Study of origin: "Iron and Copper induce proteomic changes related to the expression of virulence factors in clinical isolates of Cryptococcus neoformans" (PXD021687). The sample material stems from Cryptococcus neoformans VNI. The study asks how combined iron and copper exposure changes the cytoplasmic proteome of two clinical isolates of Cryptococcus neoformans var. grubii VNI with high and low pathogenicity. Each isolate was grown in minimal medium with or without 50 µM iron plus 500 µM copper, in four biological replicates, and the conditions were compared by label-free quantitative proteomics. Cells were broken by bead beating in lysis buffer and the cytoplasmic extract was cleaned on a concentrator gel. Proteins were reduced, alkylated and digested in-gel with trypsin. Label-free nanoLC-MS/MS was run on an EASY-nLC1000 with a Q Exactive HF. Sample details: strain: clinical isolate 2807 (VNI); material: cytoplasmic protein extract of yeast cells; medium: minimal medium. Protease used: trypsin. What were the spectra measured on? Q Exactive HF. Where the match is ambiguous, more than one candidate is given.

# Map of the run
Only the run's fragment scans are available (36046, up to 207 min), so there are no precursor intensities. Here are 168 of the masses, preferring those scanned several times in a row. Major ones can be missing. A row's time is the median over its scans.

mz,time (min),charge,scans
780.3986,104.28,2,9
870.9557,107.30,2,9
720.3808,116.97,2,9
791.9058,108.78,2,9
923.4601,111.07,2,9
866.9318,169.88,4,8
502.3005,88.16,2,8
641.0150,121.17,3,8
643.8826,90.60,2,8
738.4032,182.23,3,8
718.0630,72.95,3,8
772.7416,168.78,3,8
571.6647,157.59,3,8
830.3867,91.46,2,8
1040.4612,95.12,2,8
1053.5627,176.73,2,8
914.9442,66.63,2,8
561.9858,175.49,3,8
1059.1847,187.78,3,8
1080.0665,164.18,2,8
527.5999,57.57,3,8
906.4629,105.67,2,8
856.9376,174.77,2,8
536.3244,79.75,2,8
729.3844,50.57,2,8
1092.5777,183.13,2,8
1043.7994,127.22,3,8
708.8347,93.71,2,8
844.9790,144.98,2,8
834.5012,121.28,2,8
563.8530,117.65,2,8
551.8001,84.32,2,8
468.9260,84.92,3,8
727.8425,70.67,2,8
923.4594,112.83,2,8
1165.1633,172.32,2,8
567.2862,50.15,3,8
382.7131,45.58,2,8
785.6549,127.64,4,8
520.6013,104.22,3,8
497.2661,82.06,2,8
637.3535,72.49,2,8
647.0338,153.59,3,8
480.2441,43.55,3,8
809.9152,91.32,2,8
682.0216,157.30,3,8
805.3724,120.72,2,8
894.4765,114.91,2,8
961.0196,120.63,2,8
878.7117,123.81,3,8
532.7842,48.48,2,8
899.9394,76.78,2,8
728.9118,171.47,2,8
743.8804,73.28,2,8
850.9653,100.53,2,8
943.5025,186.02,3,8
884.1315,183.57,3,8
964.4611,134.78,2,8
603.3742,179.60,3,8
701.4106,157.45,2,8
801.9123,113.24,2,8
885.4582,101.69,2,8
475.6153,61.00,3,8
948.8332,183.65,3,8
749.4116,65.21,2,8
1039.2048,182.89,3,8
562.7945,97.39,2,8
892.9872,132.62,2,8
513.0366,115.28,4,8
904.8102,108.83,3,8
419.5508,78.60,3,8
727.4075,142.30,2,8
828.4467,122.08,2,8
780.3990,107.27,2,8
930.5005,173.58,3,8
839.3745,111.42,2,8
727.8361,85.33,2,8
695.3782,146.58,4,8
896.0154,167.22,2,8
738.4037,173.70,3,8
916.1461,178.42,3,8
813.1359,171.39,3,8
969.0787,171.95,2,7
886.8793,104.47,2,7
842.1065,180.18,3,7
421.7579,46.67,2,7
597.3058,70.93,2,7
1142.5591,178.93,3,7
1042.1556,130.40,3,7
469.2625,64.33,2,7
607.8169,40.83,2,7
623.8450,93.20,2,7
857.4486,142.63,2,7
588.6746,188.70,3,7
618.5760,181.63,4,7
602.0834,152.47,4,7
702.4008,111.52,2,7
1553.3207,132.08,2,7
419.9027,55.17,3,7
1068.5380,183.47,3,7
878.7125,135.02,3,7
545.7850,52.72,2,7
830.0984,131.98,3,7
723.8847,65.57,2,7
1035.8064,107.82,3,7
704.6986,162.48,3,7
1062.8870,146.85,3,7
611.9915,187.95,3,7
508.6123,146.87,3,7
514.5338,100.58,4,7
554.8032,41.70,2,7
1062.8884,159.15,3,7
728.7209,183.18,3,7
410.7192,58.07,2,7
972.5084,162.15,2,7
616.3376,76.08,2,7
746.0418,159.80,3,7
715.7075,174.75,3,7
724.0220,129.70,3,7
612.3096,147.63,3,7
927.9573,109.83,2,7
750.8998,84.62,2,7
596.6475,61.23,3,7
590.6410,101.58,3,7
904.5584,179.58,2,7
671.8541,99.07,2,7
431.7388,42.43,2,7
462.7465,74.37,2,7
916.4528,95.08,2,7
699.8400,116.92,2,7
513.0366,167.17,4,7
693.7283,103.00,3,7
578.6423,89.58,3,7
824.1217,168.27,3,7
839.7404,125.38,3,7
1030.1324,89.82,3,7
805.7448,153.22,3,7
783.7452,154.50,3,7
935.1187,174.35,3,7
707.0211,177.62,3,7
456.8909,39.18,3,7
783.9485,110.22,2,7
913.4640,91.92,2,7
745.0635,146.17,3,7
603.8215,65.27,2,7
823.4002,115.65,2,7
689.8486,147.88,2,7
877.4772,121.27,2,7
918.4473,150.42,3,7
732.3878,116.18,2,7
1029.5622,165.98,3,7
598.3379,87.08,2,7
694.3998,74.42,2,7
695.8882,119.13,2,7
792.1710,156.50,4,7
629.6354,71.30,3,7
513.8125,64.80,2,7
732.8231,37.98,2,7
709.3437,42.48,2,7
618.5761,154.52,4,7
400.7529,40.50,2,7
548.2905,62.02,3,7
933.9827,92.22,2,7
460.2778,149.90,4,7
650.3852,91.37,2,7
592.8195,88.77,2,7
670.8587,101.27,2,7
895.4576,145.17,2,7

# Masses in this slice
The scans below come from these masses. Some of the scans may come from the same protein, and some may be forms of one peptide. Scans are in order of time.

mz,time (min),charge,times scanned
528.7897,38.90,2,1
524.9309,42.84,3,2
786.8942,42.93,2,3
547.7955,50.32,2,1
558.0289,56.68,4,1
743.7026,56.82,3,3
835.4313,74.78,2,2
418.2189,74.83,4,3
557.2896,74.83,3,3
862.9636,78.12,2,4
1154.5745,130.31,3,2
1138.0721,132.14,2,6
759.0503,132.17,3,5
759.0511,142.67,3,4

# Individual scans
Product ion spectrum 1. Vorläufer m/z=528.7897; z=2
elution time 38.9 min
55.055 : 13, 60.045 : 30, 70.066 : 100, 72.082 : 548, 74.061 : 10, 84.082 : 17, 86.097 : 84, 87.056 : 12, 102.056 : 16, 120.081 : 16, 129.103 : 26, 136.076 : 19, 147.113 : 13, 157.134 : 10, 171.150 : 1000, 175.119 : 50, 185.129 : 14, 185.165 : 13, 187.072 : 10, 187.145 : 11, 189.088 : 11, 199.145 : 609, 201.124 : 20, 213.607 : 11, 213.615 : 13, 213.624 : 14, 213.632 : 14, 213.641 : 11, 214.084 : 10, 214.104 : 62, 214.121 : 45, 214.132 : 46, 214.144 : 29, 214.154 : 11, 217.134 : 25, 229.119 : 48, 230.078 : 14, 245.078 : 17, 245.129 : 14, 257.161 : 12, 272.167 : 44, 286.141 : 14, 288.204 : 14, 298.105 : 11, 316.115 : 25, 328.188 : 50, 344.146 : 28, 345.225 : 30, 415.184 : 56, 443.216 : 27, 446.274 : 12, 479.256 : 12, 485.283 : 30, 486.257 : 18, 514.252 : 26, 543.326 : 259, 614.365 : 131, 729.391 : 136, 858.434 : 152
Fragment assignments:
175.119	y1
288.204	y2
345.225	y3
446.274	y4
543.326	y5
272.167	y5 2+
614.365	y6
729.391	y7
858.434	y8
479.256	y9 2+
199.145	b2
328.188	b3
443.216	b4
514.252	b5
171.150	a2
486.257	a5
187.072	internal DA
201.124	internal VE-CO
229.119	internal VE
245.078	internal ED
298.105	internal EDA-H2O
316.115	internal EDA
344.146	internal VED
415.184	internal VEDA
70.066	immonium P
72.082	immonium V
74.061	immonium T
86.097	immonium L/I
102.056	immonium E
Best hit: VVEDAPTGIR - very high, 99%

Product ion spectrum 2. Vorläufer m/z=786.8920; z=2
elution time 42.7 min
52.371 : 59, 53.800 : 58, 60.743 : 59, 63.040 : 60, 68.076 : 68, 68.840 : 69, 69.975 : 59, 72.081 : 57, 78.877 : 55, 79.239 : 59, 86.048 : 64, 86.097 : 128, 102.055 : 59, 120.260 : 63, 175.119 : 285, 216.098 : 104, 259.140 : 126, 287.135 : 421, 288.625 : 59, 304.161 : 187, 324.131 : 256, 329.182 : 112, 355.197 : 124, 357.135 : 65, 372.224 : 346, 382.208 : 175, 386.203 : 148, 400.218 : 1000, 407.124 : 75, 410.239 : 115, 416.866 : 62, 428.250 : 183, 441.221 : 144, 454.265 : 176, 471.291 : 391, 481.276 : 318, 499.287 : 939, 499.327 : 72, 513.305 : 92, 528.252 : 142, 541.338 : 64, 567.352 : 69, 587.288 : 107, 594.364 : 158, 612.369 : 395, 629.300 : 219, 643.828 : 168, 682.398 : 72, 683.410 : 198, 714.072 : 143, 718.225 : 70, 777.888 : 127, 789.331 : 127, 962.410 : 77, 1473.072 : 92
Fragment assignments:
175.119	y1
304.161	y2
441.221	y3
528.252	y4
629.300	y5
789.331	y6
587.288	y10 2+
643.828	y11 2+
216.098	b3
287.135	b4
400.218	b5
499.287	b6
612.369	b7
683.410	b8
382.208	b5-H2O
481.276	b6-H2O
594.364	b7-H2O
259.140	a4
372.224	a5
471.291	a6
777.888	precursor-H2O 2+
329.182	internal SGAL
72.081	immonium V
86.097	immonium L/I
102.055	immonium E
Best hit: ASGALVLATC[+57.0215]TSHER - very high, 99%

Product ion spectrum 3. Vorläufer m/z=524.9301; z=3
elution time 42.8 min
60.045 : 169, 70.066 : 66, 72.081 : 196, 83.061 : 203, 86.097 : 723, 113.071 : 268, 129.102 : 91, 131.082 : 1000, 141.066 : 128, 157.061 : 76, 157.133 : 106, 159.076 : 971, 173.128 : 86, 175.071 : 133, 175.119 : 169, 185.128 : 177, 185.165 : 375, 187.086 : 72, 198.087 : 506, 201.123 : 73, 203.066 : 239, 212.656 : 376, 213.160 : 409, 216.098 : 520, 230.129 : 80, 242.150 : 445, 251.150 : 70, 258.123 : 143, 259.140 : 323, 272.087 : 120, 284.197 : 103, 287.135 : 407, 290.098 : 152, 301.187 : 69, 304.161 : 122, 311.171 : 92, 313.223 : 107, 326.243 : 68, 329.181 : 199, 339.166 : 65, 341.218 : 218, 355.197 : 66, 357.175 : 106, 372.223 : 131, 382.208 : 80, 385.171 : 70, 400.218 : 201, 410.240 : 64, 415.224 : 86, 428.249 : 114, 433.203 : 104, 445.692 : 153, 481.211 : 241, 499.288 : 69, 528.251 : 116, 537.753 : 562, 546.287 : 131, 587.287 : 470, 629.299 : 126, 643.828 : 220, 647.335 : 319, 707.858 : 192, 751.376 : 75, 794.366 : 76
The same neutral mass as scan 2, at another charge and at about the same time. Recurring here: that scan's b5, b6, y1, y2, y4, y5, y10 2+ and y11 2+.
Fragment assignments:
175.119	y1
304.161	y2
528.251	y4
629.299	y5
445.692	y7 2+
481.211	y8 2+
537.753	y9 2+
587.287	y10 2+
643.828	y11 2+
707.858	y13 2+
751.376	y14 2+
159.076	b2
216.098	b3
287.135	b4
400.218	b5
499.288	b6
141.066	b2-H2O
198.087	b3-H2O
382.208	b5-H2O
131.082	a2
259.140	a4
372.223	a5
157.133	internal AL-CO
185.128	internal AL
185.165	internal LV-CO
213.160	internal LV
242.150	internal GAL
284.197	internal ALV
326.243	internal LVL
329.181	internal SGAL
341.218	internal GALV
60.045	immonium S
72.081	immonium V
86.097	immonium L/I
Best hit: ASGALVLATC[+57.0215]TSHER - very high, 99%

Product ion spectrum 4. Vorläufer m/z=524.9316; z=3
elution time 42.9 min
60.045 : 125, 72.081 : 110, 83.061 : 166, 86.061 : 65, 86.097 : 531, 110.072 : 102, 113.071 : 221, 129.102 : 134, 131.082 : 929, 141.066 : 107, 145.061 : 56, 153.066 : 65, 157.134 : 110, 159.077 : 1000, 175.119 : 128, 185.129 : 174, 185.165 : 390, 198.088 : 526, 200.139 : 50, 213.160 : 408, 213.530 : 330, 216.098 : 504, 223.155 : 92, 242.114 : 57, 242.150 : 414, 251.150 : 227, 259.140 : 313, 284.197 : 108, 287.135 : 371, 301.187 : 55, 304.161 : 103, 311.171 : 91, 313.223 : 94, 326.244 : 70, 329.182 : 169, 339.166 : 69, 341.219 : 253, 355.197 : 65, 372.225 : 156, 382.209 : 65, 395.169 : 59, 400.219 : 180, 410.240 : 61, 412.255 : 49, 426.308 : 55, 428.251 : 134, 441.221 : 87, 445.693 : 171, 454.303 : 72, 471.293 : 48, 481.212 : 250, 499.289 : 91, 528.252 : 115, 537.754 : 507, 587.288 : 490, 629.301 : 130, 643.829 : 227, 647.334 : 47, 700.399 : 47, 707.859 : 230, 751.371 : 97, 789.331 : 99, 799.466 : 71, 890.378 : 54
The same neutral mass as scan 2, in a different charge state and at about the same time. Shared peaks include scan 2's y1, y2, y3, y4, y5, y6, y10 2+ and y11 2+.
Fragment assignments:
175.119	y1
304.161	y2
441.221	y3
528.252	y4
629.301	y5
789.331	y6
395.169	y6 2+
890.378	y7
445.693	y7 2+
481.212	y8 2+
537.754	y9 2+
587.288	y10 2+
643.829	y11 2+
707.859	y13 2+
751.371	y14 2+
159.077	b2
216.098	b3
287.135	b4
400.219	b5
499.289	b6
141.066	b2-H2O
198.088	b3-H2O
382.209	b5-H2O
131.082	a2
259.140	a4
372.225	a5
471.293	a6
145.061	internal SG
157.134	internal AL-CO
185.129	internal AL
185.165	internal LV-CO
213.160	internal LV
242.150	internal GAL
284.197	internal ALV
326.244	internal LVL
329.182	internal SGAL
341.219	internal GALV
60.045	immonium S
72.081	immonium V
86.097	immonium L/I
110.072	immonium H
Best hit: ASGALVLATC[+57.0215]TSHER - very high, 99%

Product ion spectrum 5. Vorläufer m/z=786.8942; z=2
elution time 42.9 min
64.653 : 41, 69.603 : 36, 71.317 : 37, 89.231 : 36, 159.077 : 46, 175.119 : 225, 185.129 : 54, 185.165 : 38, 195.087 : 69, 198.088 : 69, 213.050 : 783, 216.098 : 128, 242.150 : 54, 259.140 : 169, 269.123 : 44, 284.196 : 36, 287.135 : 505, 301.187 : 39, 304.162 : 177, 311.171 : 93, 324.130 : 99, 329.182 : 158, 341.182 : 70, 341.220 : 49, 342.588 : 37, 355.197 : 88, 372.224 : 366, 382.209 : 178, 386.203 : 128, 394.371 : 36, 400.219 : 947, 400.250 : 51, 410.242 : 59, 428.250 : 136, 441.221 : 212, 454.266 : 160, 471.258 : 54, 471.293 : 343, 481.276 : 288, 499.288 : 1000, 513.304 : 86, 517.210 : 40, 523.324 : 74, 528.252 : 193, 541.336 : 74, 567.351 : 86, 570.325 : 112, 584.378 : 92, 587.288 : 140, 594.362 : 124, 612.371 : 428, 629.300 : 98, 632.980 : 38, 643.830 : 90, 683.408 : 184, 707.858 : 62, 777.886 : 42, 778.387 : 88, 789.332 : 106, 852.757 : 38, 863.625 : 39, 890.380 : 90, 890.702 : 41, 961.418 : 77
Same neutral mass as scan 4, at another charge and at about the same time. Recurring here: scan 4's y3, y4, y5, y6, y7, y10 2+, y11 2+ and y13 2+.
Fragment assignments:
175.119	y1
304.162	y2
441.221	y3
528.252	y4
629.300	y5
789.332	y6
890.380	y7
961.418	y8
587.288	y10 2+
643.830	y11 2+
707.858	y13 2+
159.077	b2
216.098	b3
287.135	b4
400.219	b5
499.288	b6
612.371	b7
683.408	b8
198.088	b3-H2O
269.123	b4-H2O
382.209	b5-H2O
481.276	b6-H2O
594.362	b7-H2O
259.140	a4
372.224	a5
471.293	a6
584.378	a7
777.886	precursor-H2O 2+
778.387	precursor-NH3 2+
185.129	internal AL
242.150	internal GAL
284.196	internal ALV
329.182	internal SGAL
341.220	internal GALV
Best hit: ASGALVLATC[+57.0215]TSHER - very high, 99%

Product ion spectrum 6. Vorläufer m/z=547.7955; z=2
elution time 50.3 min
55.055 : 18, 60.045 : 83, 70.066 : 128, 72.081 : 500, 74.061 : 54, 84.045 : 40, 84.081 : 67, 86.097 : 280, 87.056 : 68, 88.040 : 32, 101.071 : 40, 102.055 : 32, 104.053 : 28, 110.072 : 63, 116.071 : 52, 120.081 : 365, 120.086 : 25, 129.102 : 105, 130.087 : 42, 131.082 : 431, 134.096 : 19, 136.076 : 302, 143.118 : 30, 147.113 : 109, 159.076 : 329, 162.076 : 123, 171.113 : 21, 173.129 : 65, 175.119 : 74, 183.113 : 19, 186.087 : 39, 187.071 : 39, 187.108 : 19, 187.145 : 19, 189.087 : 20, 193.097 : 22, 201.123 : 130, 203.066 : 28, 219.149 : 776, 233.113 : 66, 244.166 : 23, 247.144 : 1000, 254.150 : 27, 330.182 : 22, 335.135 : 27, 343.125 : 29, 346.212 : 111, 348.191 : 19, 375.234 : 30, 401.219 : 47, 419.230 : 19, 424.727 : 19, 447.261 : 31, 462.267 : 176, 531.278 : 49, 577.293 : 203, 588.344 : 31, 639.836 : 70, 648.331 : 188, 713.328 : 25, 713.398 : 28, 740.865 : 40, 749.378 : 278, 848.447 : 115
Fragment assignments:
175.119	y1
375.234	y3
462.267	y4
577.293	y5
648.331	y6
749.378	y7
848.447	y8
424.727	y8 2+
247.144	b2
346.212	b3
447.261	b4
219.149	a2
159.076	internal AD-CO
173.129	internal VT-CO
183.113	internal VT-H2O
187.071	internal AD
187.108	internal SV
201.123	internal VT
203.066	internal DS
330.182	internal FVT-H2O
348.191	internal FVT
419.230	internal FVTA
60.045	immonium S
72.081	immonium V
74.061	immonium T
88.040	immonium D
120.081	immonium F
Best hit: VFVTADSVTR - very high, 99%

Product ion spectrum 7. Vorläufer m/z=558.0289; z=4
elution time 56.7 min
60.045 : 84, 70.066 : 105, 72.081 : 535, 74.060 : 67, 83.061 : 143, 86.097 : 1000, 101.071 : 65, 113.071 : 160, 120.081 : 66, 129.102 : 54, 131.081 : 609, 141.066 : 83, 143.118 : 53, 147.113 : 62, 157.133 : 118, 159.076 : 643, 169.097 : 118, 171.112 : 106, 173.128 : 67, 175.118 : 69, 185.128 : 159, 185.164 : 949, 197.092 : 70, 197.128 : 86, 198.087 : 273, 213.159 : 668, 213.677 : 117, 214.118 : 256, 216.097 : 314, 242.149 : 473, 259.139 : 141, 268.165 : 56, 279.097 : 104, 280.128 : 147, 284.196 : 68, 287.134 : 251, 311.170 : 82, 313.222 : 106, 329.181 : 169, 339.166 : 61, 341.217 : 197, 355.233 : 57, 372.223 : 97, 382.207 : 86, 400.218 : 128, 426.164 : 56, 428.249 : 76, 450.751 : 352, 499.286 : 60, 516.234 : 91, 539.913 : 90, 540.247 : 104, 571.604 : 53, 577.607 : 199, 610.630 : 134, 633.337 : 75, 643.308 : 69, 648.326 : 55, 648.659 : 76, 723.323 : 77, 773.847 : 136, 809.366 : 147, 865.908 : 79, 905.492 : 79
Relative to scan 5, this peptide measures about 656.31 Da heavier. The peaks in common include scan 5's b2, b3, b4, b5, b6 and y1.
Fragment assignments:
175.118	y1
643.308	y10 2+
723.323	y11 2+
773.847	y12 2+
516.234	y12 3+
809.366	y13 2+
539.913	y13 3+
865.908	y14 2+
577.607	y14 3+
610.630	y15 3+
648.326	y16 3+
159.076	b2
216.097	b3
287.134	b4
400.218	b5
499.286	b6
141.066	b2-H2O
198.087	b3-H2O
382.207	b5-H2O
131.081	a2
259.139	a4
372.223	a5
157.133	internal AL-CO
185.128	internal AL
185.164	internal LV-CO
213.159	internal LV
242.149	internal GAL
284.196	internal ALV
329.181	internal SGAL
341.217	internal GALV
60.045	immonium S
72.081	immonium V
74.060	immonium T
86.097	immonium L/I
540.247	y13 3+ isotope
648.659	y16 3+ isotope
Best hit: ASGALVLATC[+57.0215]TSHEREELER - very high, 99%

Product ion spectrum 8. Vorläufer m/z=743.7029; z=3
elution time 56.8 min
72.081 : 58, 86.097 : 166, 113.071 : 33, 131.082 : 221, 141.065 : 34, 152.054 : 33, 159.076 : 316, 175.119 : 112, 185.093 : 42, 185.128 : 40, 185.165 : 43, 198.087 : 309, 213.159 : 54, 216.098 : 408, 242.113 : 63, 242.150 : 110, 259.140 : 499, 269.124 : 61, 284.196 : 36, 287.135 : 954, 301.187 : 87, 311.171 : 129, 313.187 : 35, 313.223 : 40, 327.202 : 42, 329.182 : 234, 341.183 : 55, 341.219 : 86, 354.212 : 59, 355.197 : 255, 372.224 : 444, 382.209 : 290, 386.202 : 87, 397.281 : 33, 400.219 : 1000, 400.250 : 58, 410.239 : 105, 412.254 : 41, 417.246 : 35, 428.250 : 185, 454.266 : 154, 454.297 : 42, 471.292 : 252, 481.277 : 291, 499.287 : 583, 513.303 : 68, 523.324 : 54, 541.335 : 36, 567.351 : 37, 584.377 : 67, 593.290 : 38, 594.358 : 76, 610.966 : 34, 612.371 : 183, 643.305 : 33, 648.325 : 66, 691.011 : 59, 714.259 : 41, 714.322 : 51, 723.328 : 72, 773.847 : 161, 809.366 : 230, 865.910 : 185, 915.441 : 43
The same neutral mass as scan 7, at another charge and at about the same time. Shared peaks include that scan's b5, b6, y1, y10 2+, y11 2+, y12 2+, y13 2+ and y14 2+.
Fragment assignments:
175.119	y1
417.246	y3
643.305	y10 2+
723.328	y11 2+
773.847	y12 2+
809.366	y13 2+
865.910	y14 2+
915.441	y15 2+
691.011	y18 3+
159.076	b2
216.098	b3
287.135	b4
400.219	b5
499.287	b6
612.371	b7
714.322	y11-H2O 2+
141.065	b2-H2O
198.087	b3-H2O
269.124	b4-H2O
382.209	b5-H2O
481.277	b6-H2O
594.358	b7-H2O
131.082	a2
259.140	a4
372.224	a5
471.292	a6
584.377	a7
185.128	internal AL
185.165	internal LV-CO
213.159	internal LV
242.150	internal GAL
284.196	internal ALV
329.182	internal SGAL
341.219	internal GALV
397.281	internal ALVL
72.081	immonium V
86.097	immonium L/I
Best hit: ASGALVLATC[+57.0215]TSHEREELER - very high, 99%

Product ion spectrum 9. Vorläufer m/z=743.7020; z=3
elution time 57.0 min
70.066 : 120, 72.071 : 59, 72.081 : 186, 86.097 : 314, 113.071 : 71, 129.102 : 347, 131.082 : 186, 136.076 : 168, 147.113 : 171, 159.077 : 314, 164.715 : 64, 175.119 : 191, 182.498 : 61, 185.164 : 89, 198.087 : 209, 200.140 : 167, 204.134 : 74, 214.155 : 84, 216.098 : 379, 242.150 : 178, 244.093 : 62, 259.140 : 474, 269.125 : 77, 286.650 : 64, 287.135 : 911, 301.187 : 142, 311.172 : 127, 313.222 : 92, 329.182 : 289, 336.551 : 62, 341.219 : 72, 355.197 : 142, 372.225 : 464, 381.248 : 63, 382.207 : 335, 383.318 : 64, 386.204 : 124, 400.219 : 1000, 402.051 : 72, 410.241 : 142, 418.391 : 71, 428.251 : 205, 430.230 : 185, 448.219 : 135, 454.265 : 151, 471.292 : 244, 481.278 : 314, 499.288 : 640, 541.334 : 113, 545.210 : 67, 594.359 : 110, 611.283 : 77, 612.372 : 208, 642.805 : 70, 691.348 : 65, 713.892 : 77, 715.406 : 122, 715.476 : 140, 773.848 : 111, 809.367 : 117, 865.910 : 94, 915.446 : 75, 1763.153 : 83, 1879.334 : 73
The same neutral mass as scan 7, at another charge and at about the same time. The peaks in common include scan 7's b3, b4, b5, b6, y1, y12 2+, y13 2+ and y14 2+.
Fragment assignments:
175.119	y1
773.848	y12 2+
809.367	y13 2+
865.910	y14 2+
915.446	y15 2+
159.077	b2
216.098	b3
287.135	b4
400.219	b5
499.288	b6
612.372	b7
198.087	b3-H2O
269.125	b4-H2O
382.207	b5-H2O
481.278	b6-H2O
594.359	b7-H2O
131.082	a2
259.140	a4
372.225	a5
471.292	a6
242.150	internal GAL
329.182	internal SGAL
341.219	internal GALV
72.081	immonium V
86.097	immonium L/I
Best hit: ASGALVLATC[+57.0215]TSHEREELER - high, 90%

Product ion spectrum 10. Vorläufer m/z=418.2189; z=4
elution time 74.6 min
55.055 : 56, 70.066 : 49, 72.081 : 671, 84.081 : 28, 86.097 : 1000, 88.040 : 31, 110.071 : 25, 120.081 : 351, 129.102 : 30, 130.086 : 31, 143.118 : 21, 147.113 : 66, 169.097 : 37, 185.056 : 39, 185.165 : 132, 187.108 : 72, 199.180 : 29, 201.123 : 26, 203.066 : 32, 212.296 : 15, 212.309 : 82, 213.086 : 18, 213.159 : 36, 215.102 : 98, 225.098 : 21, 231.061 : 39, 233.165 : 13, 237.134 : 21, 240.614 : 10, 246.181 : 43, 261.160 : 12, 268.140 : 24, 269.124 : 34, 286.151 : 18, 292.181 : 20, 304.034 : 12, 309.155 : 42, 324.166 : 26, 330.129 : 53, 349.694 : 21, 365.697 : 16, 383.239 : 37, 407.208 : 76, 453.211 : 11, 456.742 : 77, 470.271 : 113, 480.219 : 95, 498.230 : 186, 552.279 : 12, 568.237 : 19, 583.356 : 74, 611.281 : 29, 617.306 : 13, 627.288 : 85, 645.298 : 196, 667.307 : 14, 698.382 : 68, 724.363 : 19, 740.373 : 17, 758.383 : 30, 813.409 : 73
Fragment assignments:
147.113	y1
246.181	y2
383.239	y3
470.271	y4
583.356	y5
292.181	y5 2+
698.382	y6
349.694	y6 2+
813.409	y7
407.208	y7 2+
456.742	y8 2+
286.151	b2
498.230	b4
645.298	b5
758.383	b6
129.102	y1-H2O
130.086	y1-NH3
268.140	b2-H2O
269.124	b2-NH3
480.219	b4-H2O
240.614	b4-H2O 2+
627.288	b5-H2O
740.373	b6-H2O
617.306	a5
185.165	internal LV-CO
187.108	internal VD-CO
201.123	internal LS
203.066	internal DD-CO
213.086	internal PD
213.159	internal LV
215.102	internal VD
225.098	internal SH
231.061	internal DD
233.165	internal FL-CO
237.134	internal HV
261.160	internal FL
324.166	internal SHV
330.129	internal VDD
453.211	internal DLSH
70.066	immonium P
72.081	immonium V
84.081	immonium K-NH3
86.097	immonium L/I
88.040	immonium D
110.071	immonium H
120.081	immonium F
Best hit: ERPDFLVDDLSHVK - very high, 99%

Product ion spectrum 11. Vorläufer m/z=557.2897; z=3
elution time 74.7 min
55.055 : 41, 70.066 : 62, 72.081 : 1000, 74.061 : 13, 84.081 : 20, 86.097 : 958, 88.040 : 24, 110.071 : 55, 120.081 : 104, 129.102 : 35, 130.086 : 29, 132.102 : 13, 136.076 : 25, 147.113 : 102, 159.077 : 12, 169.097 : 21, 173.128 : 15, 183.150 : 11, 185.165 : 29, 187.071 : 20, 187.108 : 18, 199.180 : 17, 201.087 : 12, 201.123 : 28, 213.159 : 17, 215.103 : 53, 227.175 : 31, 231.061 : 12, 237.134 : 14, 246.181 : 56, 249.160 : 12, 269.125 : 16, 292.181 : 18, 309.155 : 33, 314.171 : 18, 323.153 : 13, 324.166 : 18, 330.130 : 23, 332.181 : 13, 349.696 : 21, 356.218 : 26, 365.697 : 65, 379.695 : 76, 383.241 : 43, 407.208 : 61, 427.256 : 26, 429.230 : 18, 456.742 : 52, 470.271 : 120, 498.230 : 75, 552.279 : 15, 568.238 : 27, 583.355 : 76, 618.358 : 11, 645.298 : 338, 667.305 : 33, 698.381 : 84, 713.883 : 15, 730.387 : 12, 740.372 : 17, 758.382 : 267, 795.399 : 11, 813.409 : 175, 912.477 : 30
The same neutral mass as scan 10, at another charge and at about the same time. Recurring here: scan 10's y4, y5, y5 2+, y6, y6 2+, y7, y7 2+ and y8 2+.
Fragment assignments:
147.113	y1
74.061	y1 2+
246.181	y2
383.241	y3
470.271	y4
583.355	y5
292.181	y5 2+
698.381	y6
349.696	y6 2+
813.409	y7
407.208	y7 2+
912.477	y8
456.742	y8 2+
498.230	b4
645.298	b5
323.153	b5 2+
758.382	b6
379.695	b6 2+
429.230	b7 2+
129.102	y1-H2O
130.086	y1-NH3
795.399	y7-H2O
269.125	b2-NH3
740.372	b6-H2O
730.387	a6
173.128	internal LS-CO
185.165	internal LV-CO
187.108	internal VD-CO
201.123	internal LS
213.159	internal LV
215.103	internal VD
231.061	internal DD
237.134	internal HV
324.166	internal SHV
330.130	internal VDD
70.066	immonium P
72.081	immonium V
84.081	immonium K-NH3
86.097	immonium L/I
88.040	immonium D
110.071	immonium H
120.081	immonium F
Best hit: ERPDFLVDDLSHVK - very high, 99%

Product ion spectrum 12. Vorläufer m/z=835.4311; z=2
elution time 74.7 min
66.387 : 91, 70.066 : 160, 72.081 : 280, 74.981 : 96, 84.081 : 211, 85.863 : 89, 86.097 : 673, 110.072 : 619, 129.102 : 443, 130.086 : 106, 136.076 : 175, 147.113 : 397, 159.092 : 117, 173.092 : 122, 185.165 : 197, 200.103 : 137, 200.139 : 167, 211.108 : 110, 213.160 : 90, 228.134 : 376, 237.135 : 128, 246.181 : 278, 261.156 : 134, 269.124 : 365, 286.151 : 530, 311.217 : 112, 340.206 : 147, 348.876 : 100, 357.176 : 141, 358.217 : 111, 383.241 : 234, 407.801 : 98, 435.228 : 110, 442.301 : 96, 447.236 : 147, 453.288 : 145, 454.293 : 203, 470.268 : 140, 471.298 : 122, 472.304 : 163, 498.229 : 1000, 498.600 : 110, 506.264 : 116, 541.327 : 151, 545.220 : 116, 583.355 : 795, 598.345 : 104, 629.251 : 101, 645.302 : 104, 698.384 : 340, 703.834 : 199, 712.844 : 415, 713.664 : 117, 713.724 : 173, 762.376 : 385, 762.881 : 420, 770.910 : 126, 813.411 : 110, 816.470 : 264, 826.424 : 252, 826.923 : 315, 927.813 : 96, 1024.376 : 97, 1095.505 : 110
Same neutral mass as scan 11, at another charge and at about the same time. The peaks in common include that scan's b5, y1, y2, y3, y4, y5, y6 and y7.
Fragment assignments:
147.113	y1
246.181	y2
383.241	y3
470.268	y4
583.355	y5
698.384	y6
813.411	y7
770.910	y13 2+
286.151	b2
498.229	b4
645.302	b5
712.844	b12 2+
762.376	b13 2+
129.102	y1-H2O
130.086	y1-NH3
269.124	b2-NH3
703.834	b12-H2O 2+
826.424	precursor-H2O 2+
826.923	precursor-NH3 2+
185.165	internal LV-CO
213.160	internal LV
237.135	internal HV
70.066	immonium P
72.081	immonium V
84.081	immonium K-NH3
86.097	immonium L/I
110.072	immonium H
762.881	b13 2+ isotope
Best hit: ERPDFLVDDLSHVK - very high, 99%

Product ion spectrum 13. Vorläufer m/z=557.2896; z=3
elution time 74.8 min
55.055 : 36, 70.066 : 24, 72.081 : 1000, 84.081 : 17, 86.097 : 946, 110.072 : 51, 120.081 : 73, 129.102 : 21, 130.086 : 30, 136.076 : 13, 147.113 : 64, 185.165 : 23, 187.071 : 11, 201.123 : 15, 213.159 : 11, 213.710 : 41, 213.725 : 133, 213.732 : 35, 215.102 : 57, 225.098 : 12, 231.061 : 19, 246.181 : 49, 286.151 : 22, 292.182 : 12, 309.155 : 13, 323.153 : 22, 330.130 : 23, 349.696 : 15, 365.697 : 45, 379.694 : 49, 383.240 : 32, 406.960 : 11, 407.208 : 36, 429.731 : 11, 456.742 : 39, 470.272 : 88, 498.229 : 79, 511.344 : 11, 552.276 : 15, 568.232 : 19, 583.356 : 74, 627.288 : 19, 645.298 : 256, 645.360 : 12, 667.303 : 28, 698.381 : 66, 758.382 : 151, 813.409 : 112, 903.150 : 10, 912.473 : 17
The same precursor as scan 11 and at about the same time. Recurring here: scan 11's y5, y5 2+, y6, y6 2+, y7, y7 2+, y8 and y8 2+.
Fragment assignments:
147.113	y1
246.181	y2
383.240	y3
470.272	y4
583.356	y5
292.182	y5 2+
698.381	y6
349.696	y6 2+
813.409	y7
407.208	y7 2+
912.473	y8
456.742	y8 2+
286.151	b2
498.229	b4
645.298	b5
323.153	b5 2+
758.382	b6
379.694	b6 2+
129.102	y1-H2O
130.086	y1-NH3
627.288	b5-H2O
185.165	internal LV-CO
201.123	internal LS
213.159	internal LV
215.102	internal VD
225.098	internal SH
231.061	internal DD
330.130	internal VDD
70.066	immonium P
72.081	immonium V
84.081	immonium K-NH3
86.097	immonium L/I
110.072	immonium H
120.081	immonium F
Best hit: ERPDFLVDDLSHVK - very high, 99%

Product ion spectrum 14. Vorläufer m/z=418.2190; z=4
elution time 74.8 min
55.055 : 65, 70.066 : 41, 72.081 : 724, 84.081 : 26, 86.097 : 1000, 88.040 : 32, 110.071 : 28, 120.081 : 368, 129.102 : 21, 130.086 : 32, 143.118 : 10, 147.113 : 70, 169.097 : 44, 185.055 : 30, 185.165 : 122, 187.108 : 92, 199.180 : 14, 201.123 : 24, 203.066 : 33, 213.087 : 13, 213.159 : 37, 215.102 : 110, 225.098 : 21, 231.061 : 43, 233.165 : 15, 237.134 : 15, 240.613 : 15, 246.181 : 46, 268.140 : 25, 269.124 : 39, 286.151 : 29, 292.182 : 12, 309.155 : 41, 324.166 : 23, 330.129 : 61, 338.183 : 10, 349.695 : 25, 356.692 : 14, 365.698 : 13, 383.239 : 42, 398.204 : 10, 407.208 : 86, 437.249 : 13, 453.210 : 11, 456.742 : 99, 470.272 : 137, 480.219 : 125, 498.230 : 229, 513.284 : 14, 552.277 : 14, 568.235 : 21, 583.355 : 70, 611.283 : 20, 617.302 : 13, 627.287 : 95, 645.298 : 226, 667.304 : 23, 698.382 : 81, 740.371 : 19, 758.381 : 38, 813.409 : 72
The same neutral mass as scan 13, at another charge and at about the same time. The peaks in common include scan 13's y4, y5, y5 2+, y6, y6 2+, y7, y7 2+ and y8 2+.
Fragment assignments:
147.113	y1
246.181	y2
383.239	y3
470.272	y4
583.355	y5
292.182	y5 2+
698.382	y6
349.695	y6 2+
813.409	y7
407.208	y7 2+
456.742	y8 2+
513.284	y9 2+
286.151	b2
498.230	b4
645.298	b5
758.381	b6
129.102	y1-H2O
130.086	y1-NH3
398.204	y7-H2O 2+
268.140	b2-H2O
269.124	b2-NH3
480.219	b4-H2O
240.613	b4-H2O 2+
627.287	b5-H2O
740.371	b6-H2O
617.302	a5
185.165	internal LV-CO
187.108	internal VD-CO
201.123	internal LS
203.066	internal DD-CO
213.087	internal PD
213.159	internal LV
215.102	internal VD
225.098	internal SH
231.061	internal DD
237.134	internal HV
324.166	internal SHV
330.129	internal VDD
338.183	internal LSH
437.249	internal LSHV
453.210	internal DLSH
70.066	immonium P
72.081	immonium V
84.081	immonium K-NH3
86.097	immonium L/I
88.040	immonium D
110.071	immonium H
120.081	immonium F
Best hit: ERPDFLVDDLSHVK - very high, 99%

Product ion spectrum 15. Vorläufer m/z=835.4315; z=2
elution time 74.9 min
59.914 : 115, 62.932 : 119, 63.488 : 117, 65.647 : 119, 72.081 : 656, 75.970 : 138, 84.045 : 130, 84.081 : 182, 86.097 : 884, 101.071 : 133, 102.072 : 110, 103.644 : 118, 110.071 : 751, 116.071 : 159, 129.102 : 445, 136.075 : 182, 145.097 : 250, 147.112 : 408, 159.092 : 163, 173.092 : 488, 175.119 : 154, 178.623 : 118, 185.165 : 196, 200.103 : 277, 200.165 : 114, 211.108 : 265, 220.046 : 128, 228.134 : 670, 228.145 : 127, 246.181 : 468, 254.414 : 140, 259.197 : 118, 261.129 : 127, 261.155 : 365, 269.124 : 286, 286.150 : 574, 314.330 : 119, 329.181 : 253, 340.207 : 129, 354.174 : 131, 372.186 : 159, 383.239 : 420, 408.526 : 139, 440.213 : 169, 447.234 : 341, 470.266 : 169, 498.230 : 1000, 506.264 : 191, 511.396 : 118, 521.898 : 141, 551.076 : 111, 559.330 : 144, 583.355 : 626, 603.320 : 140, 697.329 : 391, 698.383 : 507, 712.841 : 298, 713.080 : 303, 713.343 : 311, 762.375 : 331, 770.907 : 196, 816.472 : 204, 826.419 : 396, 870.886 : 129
The same precursor as scan 12 and at about the same time. The peaks in common include scan 12's b13 2+, y1, y2, y3, y4, y5, y6 and y13 2+.
Fragment assignments:
147.112	y1
246.181	y2
383.239	y3
470.266	y4
583.355	y5
698.383	y6
770.907	y13 2+
286.150	b2
498.230	b4
712.841	b12 2+
762.375	b13 2+
129.102	y1-H2O
269.124	b2-NH3
826.419	precursor-H2O 2+
72.081	immonium V
84.045	immonium E-H2O
84.081	immonium K-NH3
86.097	immonium L/I
110.071	immonium H
713.343	b12 2+ isotope
Best hit: ERPDFLVDDLSHVK - very high, 99%

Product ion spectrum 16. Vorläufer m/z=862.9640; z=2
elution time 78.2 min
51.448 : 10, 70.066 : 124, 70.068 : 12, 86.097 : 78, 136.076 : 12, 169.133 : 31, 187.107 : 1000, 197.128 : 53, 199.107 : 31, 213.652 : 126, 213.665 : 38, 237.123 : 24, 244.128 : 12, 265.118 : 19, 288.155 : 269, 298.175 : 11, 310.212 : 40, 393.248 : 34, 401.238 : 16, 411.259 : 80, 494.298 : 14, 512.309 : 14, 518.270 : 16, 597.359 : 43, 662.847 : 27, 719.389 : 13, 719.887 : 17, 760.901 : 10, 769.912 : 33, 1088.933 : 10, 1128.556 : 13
Fragment assignments:
187.107	y2
288.155	y3
401.238	y4
597.359	y6
265.118	b2
518.270	b4
1128.556	b10
662.847	b12 2+
719.389	b13 2+
769.912	b14 2+
760.901	b14-H2O 2+
237.123	a2
169.133	internal PV-CO
197.128	internal PV
199.107	internal TP
298.175	internal VTP
310.212	internal PVI
411.259	internal TPVI
70.066	immonium P
86.097	immonium L/I
136.076	immonium Y
719.887	b13 2+ isotope
Best hit: YTPRPTPDVTPVITPA - high, 90%

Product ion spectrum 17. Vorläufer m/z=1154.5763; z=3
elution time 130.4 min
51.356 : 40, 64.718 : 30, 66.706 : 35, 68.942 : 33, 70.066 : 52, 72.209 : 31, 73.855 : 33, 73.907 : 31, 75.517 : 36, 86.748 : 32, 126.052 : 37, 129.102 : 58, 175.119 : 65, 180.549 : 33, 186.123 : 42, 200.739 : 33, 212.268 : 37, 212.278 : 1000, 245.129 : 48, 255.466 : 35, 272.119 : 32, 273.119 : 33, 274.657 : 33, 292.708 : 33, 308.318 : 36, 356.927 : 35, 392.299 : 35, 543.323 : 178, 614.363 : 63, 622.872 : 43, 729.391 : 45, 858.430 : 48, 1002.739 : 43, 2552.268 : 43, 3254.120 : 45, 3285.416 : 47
Compared with scan 1, the neutral mass is about 2405.14 Da heavier. The peaks in common include scan 1's y1, y5, y6, y7 and y8.
Fragment assignments:
175.119	y1
543.323	y5
614.363	y6
729.391	y7
858.430	y8
186.123	b2
70.066	immonium P
Best hit: GKPFPDPYLLGASGC[+57.0215]NASPFESLVVEDAPTGIR - low, 60%

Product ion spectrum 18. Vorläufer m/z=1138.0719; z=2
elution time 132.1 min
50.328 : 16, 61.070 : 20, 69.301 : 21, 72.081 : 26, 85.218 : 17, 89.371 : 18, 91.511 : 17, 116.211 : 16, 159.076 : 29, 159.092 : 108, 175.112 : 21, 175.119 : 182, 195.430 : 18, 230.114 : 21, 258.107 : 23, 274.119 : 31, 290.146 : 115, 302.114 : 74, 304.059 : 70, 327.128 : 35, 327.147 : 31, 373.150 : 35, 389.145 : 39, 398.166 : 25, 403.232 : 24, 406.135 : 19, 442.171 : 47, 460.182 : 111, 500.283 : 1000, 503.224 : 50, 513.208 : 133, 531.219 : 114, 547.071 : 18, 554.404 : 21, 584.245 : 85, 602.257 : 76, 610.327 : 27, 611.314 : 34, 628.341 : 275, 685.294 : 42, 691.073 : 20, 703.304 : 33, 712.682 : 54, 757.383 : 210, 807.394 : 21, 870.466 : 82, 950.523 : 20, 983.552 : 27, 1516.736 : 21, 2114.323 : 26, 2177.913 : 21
Fragment assignments:
175.119	y1
290.146	y2
403.232	y3
500.283	y4
628.341	y5
757.383	y6
870.466	y7
983.552	y8
159.076	b2
460.182	b4
531.219	b5
602.257	b6
703.304	b7
610.327	y5-H2O
611.314	y5-NH3
327.147	b3-H2O
442.171	b4-H2O
513.208	b5-H2O
584.245	b6-H2O
685.294	b7-H2O
503.224	a5
230.114	internal EQ-CO
258.107	internal EQ
274.119	internal SW
302.114	internal WD
373.150	internal WDA
389.145	internal SWD
159.092	immonium W
Best hit: ASWDAATNTFNLIIEQPIDR - very high, 99%

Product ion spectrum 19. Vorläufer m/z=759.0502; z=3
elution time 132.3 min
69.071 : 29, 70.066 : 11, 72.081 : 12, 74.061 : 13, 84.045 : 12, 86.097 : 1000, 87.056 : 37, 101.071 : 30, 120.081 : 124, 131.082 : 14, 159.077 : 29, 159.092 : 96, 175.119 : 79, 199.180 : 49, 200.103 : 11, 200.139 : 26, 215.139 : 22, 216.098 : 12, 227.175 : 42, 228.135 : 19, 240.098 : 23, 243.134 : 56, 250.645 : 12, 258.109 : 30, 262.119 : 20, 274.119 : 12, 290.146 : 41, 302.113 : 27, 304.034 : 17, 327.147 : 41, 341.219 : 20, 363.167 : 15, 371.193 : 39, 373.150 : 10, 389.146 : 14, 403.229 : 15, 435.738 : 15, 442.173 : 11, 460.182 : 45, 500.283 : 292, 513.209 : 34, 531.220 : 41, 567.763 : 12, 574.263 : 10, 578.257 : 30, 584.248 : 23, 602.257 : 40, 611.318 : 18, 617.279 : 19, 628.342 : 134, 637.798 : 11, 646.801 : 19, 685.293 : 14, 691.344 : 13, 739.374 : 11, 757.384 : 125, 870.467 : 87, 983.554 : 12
The same neutral mass as scan 18, at another charge and at about the same time. The peaks in common include that scan's y1, y2, y3, y4, y5, y6, y7 and y8.
Fragment assignments:
175.119	y1
290.146	y2
403.229	y3
500.283	y4
250.645	y4 2+
628.342	y5
757.384	y6
870.467	y7
435.738	y7 2+
983.554	y8
159.077	b2
460.182	b4
531.220	b5
602.257	b6
611.318	y5-NH3
739.374	y6-H2O
327.147	b3-H2O
442.173	b4-H2O
513.209	b5-H2O
584.248	b6-H2O
685.293	b7-H2O
131.082	a2
574.263	a6
199.180	internal LI-CO
200.139	internal NL-CO
215.139	internal IE-CO
216.098	internal TN
227.175	internal LI
228.135	internal NL
240.098	internal EQ-H2O
243.134	internal IE
258.109	internal EQ
262.119	internal FN
274.119	internal SW
302.113	internal WD
341.219	internal NLI
363.167	internal NTF
371.193	internal IEQ
373.150	internal WDA
389.146	internal SWD
70.066	immonium P
74.061	immonium T
84.045	immonium E-H2O
86.097	immonium L/I
87.056	immonium N
101.071	immonium Q
120.081	immonium F
159.092	immonium W
Best hit: ASWDAATNTFNLIIEQPIDR - very high, 99%

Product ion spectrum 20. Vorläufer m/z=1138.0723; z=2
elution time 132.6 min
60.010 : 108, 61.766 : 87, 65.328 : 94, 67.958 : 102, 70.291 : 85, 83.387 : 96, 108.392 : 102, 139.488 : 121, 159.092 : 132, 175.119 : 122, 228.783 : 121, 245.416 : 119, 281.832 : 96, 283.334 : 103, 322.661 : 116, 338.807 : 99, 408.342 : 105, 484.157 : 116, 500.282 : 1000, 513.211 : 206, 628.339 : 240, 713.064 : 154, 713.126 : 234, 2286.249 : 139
Same precursor as scan 18. Shared peaks include that scan's y1, y4 and y5.
Fragment assignments:
175.119	y1
500.282	y4
628.339	y5
513.211	b5-H2O
159.092	immonium W
Best hit: ASWDAATNTFNLIIEQPIDR - low, 60%

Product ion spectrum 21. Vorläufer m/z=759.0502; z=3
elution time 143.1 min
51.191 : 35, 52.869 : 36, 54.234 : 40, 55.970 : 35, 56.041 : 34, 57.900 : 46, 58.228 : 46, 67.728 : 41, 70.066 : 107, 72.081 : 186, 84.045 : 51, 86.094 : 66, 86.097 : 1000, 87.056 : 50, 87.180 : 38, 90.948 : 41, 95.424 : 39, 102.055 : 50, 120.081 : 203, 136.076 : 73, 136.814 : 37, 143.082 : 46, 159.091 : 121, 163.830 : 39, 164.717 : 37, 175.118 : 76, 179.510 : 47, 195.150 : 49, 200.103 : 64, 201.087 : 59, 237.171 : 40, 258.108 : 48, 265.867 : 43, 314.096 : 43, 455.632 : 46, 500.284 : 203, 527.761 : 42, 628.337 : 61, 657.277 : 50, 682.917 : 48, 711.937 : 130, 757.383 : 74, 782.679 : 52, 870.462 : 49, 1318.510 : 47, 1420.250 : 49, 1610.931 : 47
Same precursor as scan 19, but 11 min later. Recurring here: that scan's y1, y4, y5, y6 and y7.
Fragment assignments:
175.118	y1
500.284	y4
628.337	y5
757.383	y6
870.462	y7
143.082	internal AA
258.108	internal EQ
70.066	immonium P
84.045	immonium E-H2O
86.097	immonium L/I
87.056	immonium N
102.055	immonium E
120.081	immonium F
159.091	immonium W
Best hit: ASWDAATNTFNLIIEQPIDR - high, 90%

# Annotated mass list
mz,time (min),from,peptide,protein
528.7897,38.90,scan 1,VVEDAPTGIR,HAD1
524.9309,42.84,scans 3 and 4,ASGALVLATC[+57.0215]TSHER,HAD1
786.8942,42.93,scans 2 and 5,ASGALVLATC[+57.0215]TSHER,HAD1
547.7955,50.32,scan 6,VFVTADSVTR,HAD1
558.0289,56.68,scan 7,ASGALVLATC[+57.0215]TSHEREELER,HAD1
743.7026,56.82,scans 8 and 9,ASGALVLATC[+57.0215]TSHEREELER,HAD1
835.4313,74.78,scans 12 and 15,ERPDFLVDDLSHVK,HAD1
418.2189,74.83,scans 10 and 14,ERPDFLVDDLSHVK,HAD1
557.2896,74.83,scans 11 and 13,ERPDFLVDDLSHVK,HAD1
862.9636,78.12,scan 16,YTPRPTPDVTPVITPA,HAD1
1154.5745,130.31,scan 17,GKPFPDPYLLGASGC[+57.0215]NASPFESLVVEDAPTGIR (uncertain),"HAD1, if the peptide is right"
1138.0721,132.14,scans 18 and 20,ASWDAATNTFNLIIEQPIDR,HAD1
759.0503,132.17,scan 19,ASWDAATNTFNLIIEQPIDR,HAD1
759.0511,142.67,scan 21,ASWDAATNTFNLIIEQPIDR,HAD1

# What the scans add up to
- Scans 1, 2, 3, 4, 5, 6, 7, 8, 9, 10, 11, 12, 13, 14, 15, 16, 18, 19 and 21: 7 peptides of Probable phosphatase HAD1 (HAD1, J9VX38). These scans cover residues 194-203, 227-236 and 240-309 of its 411 residues. Scans 17 and 20 may belong here too.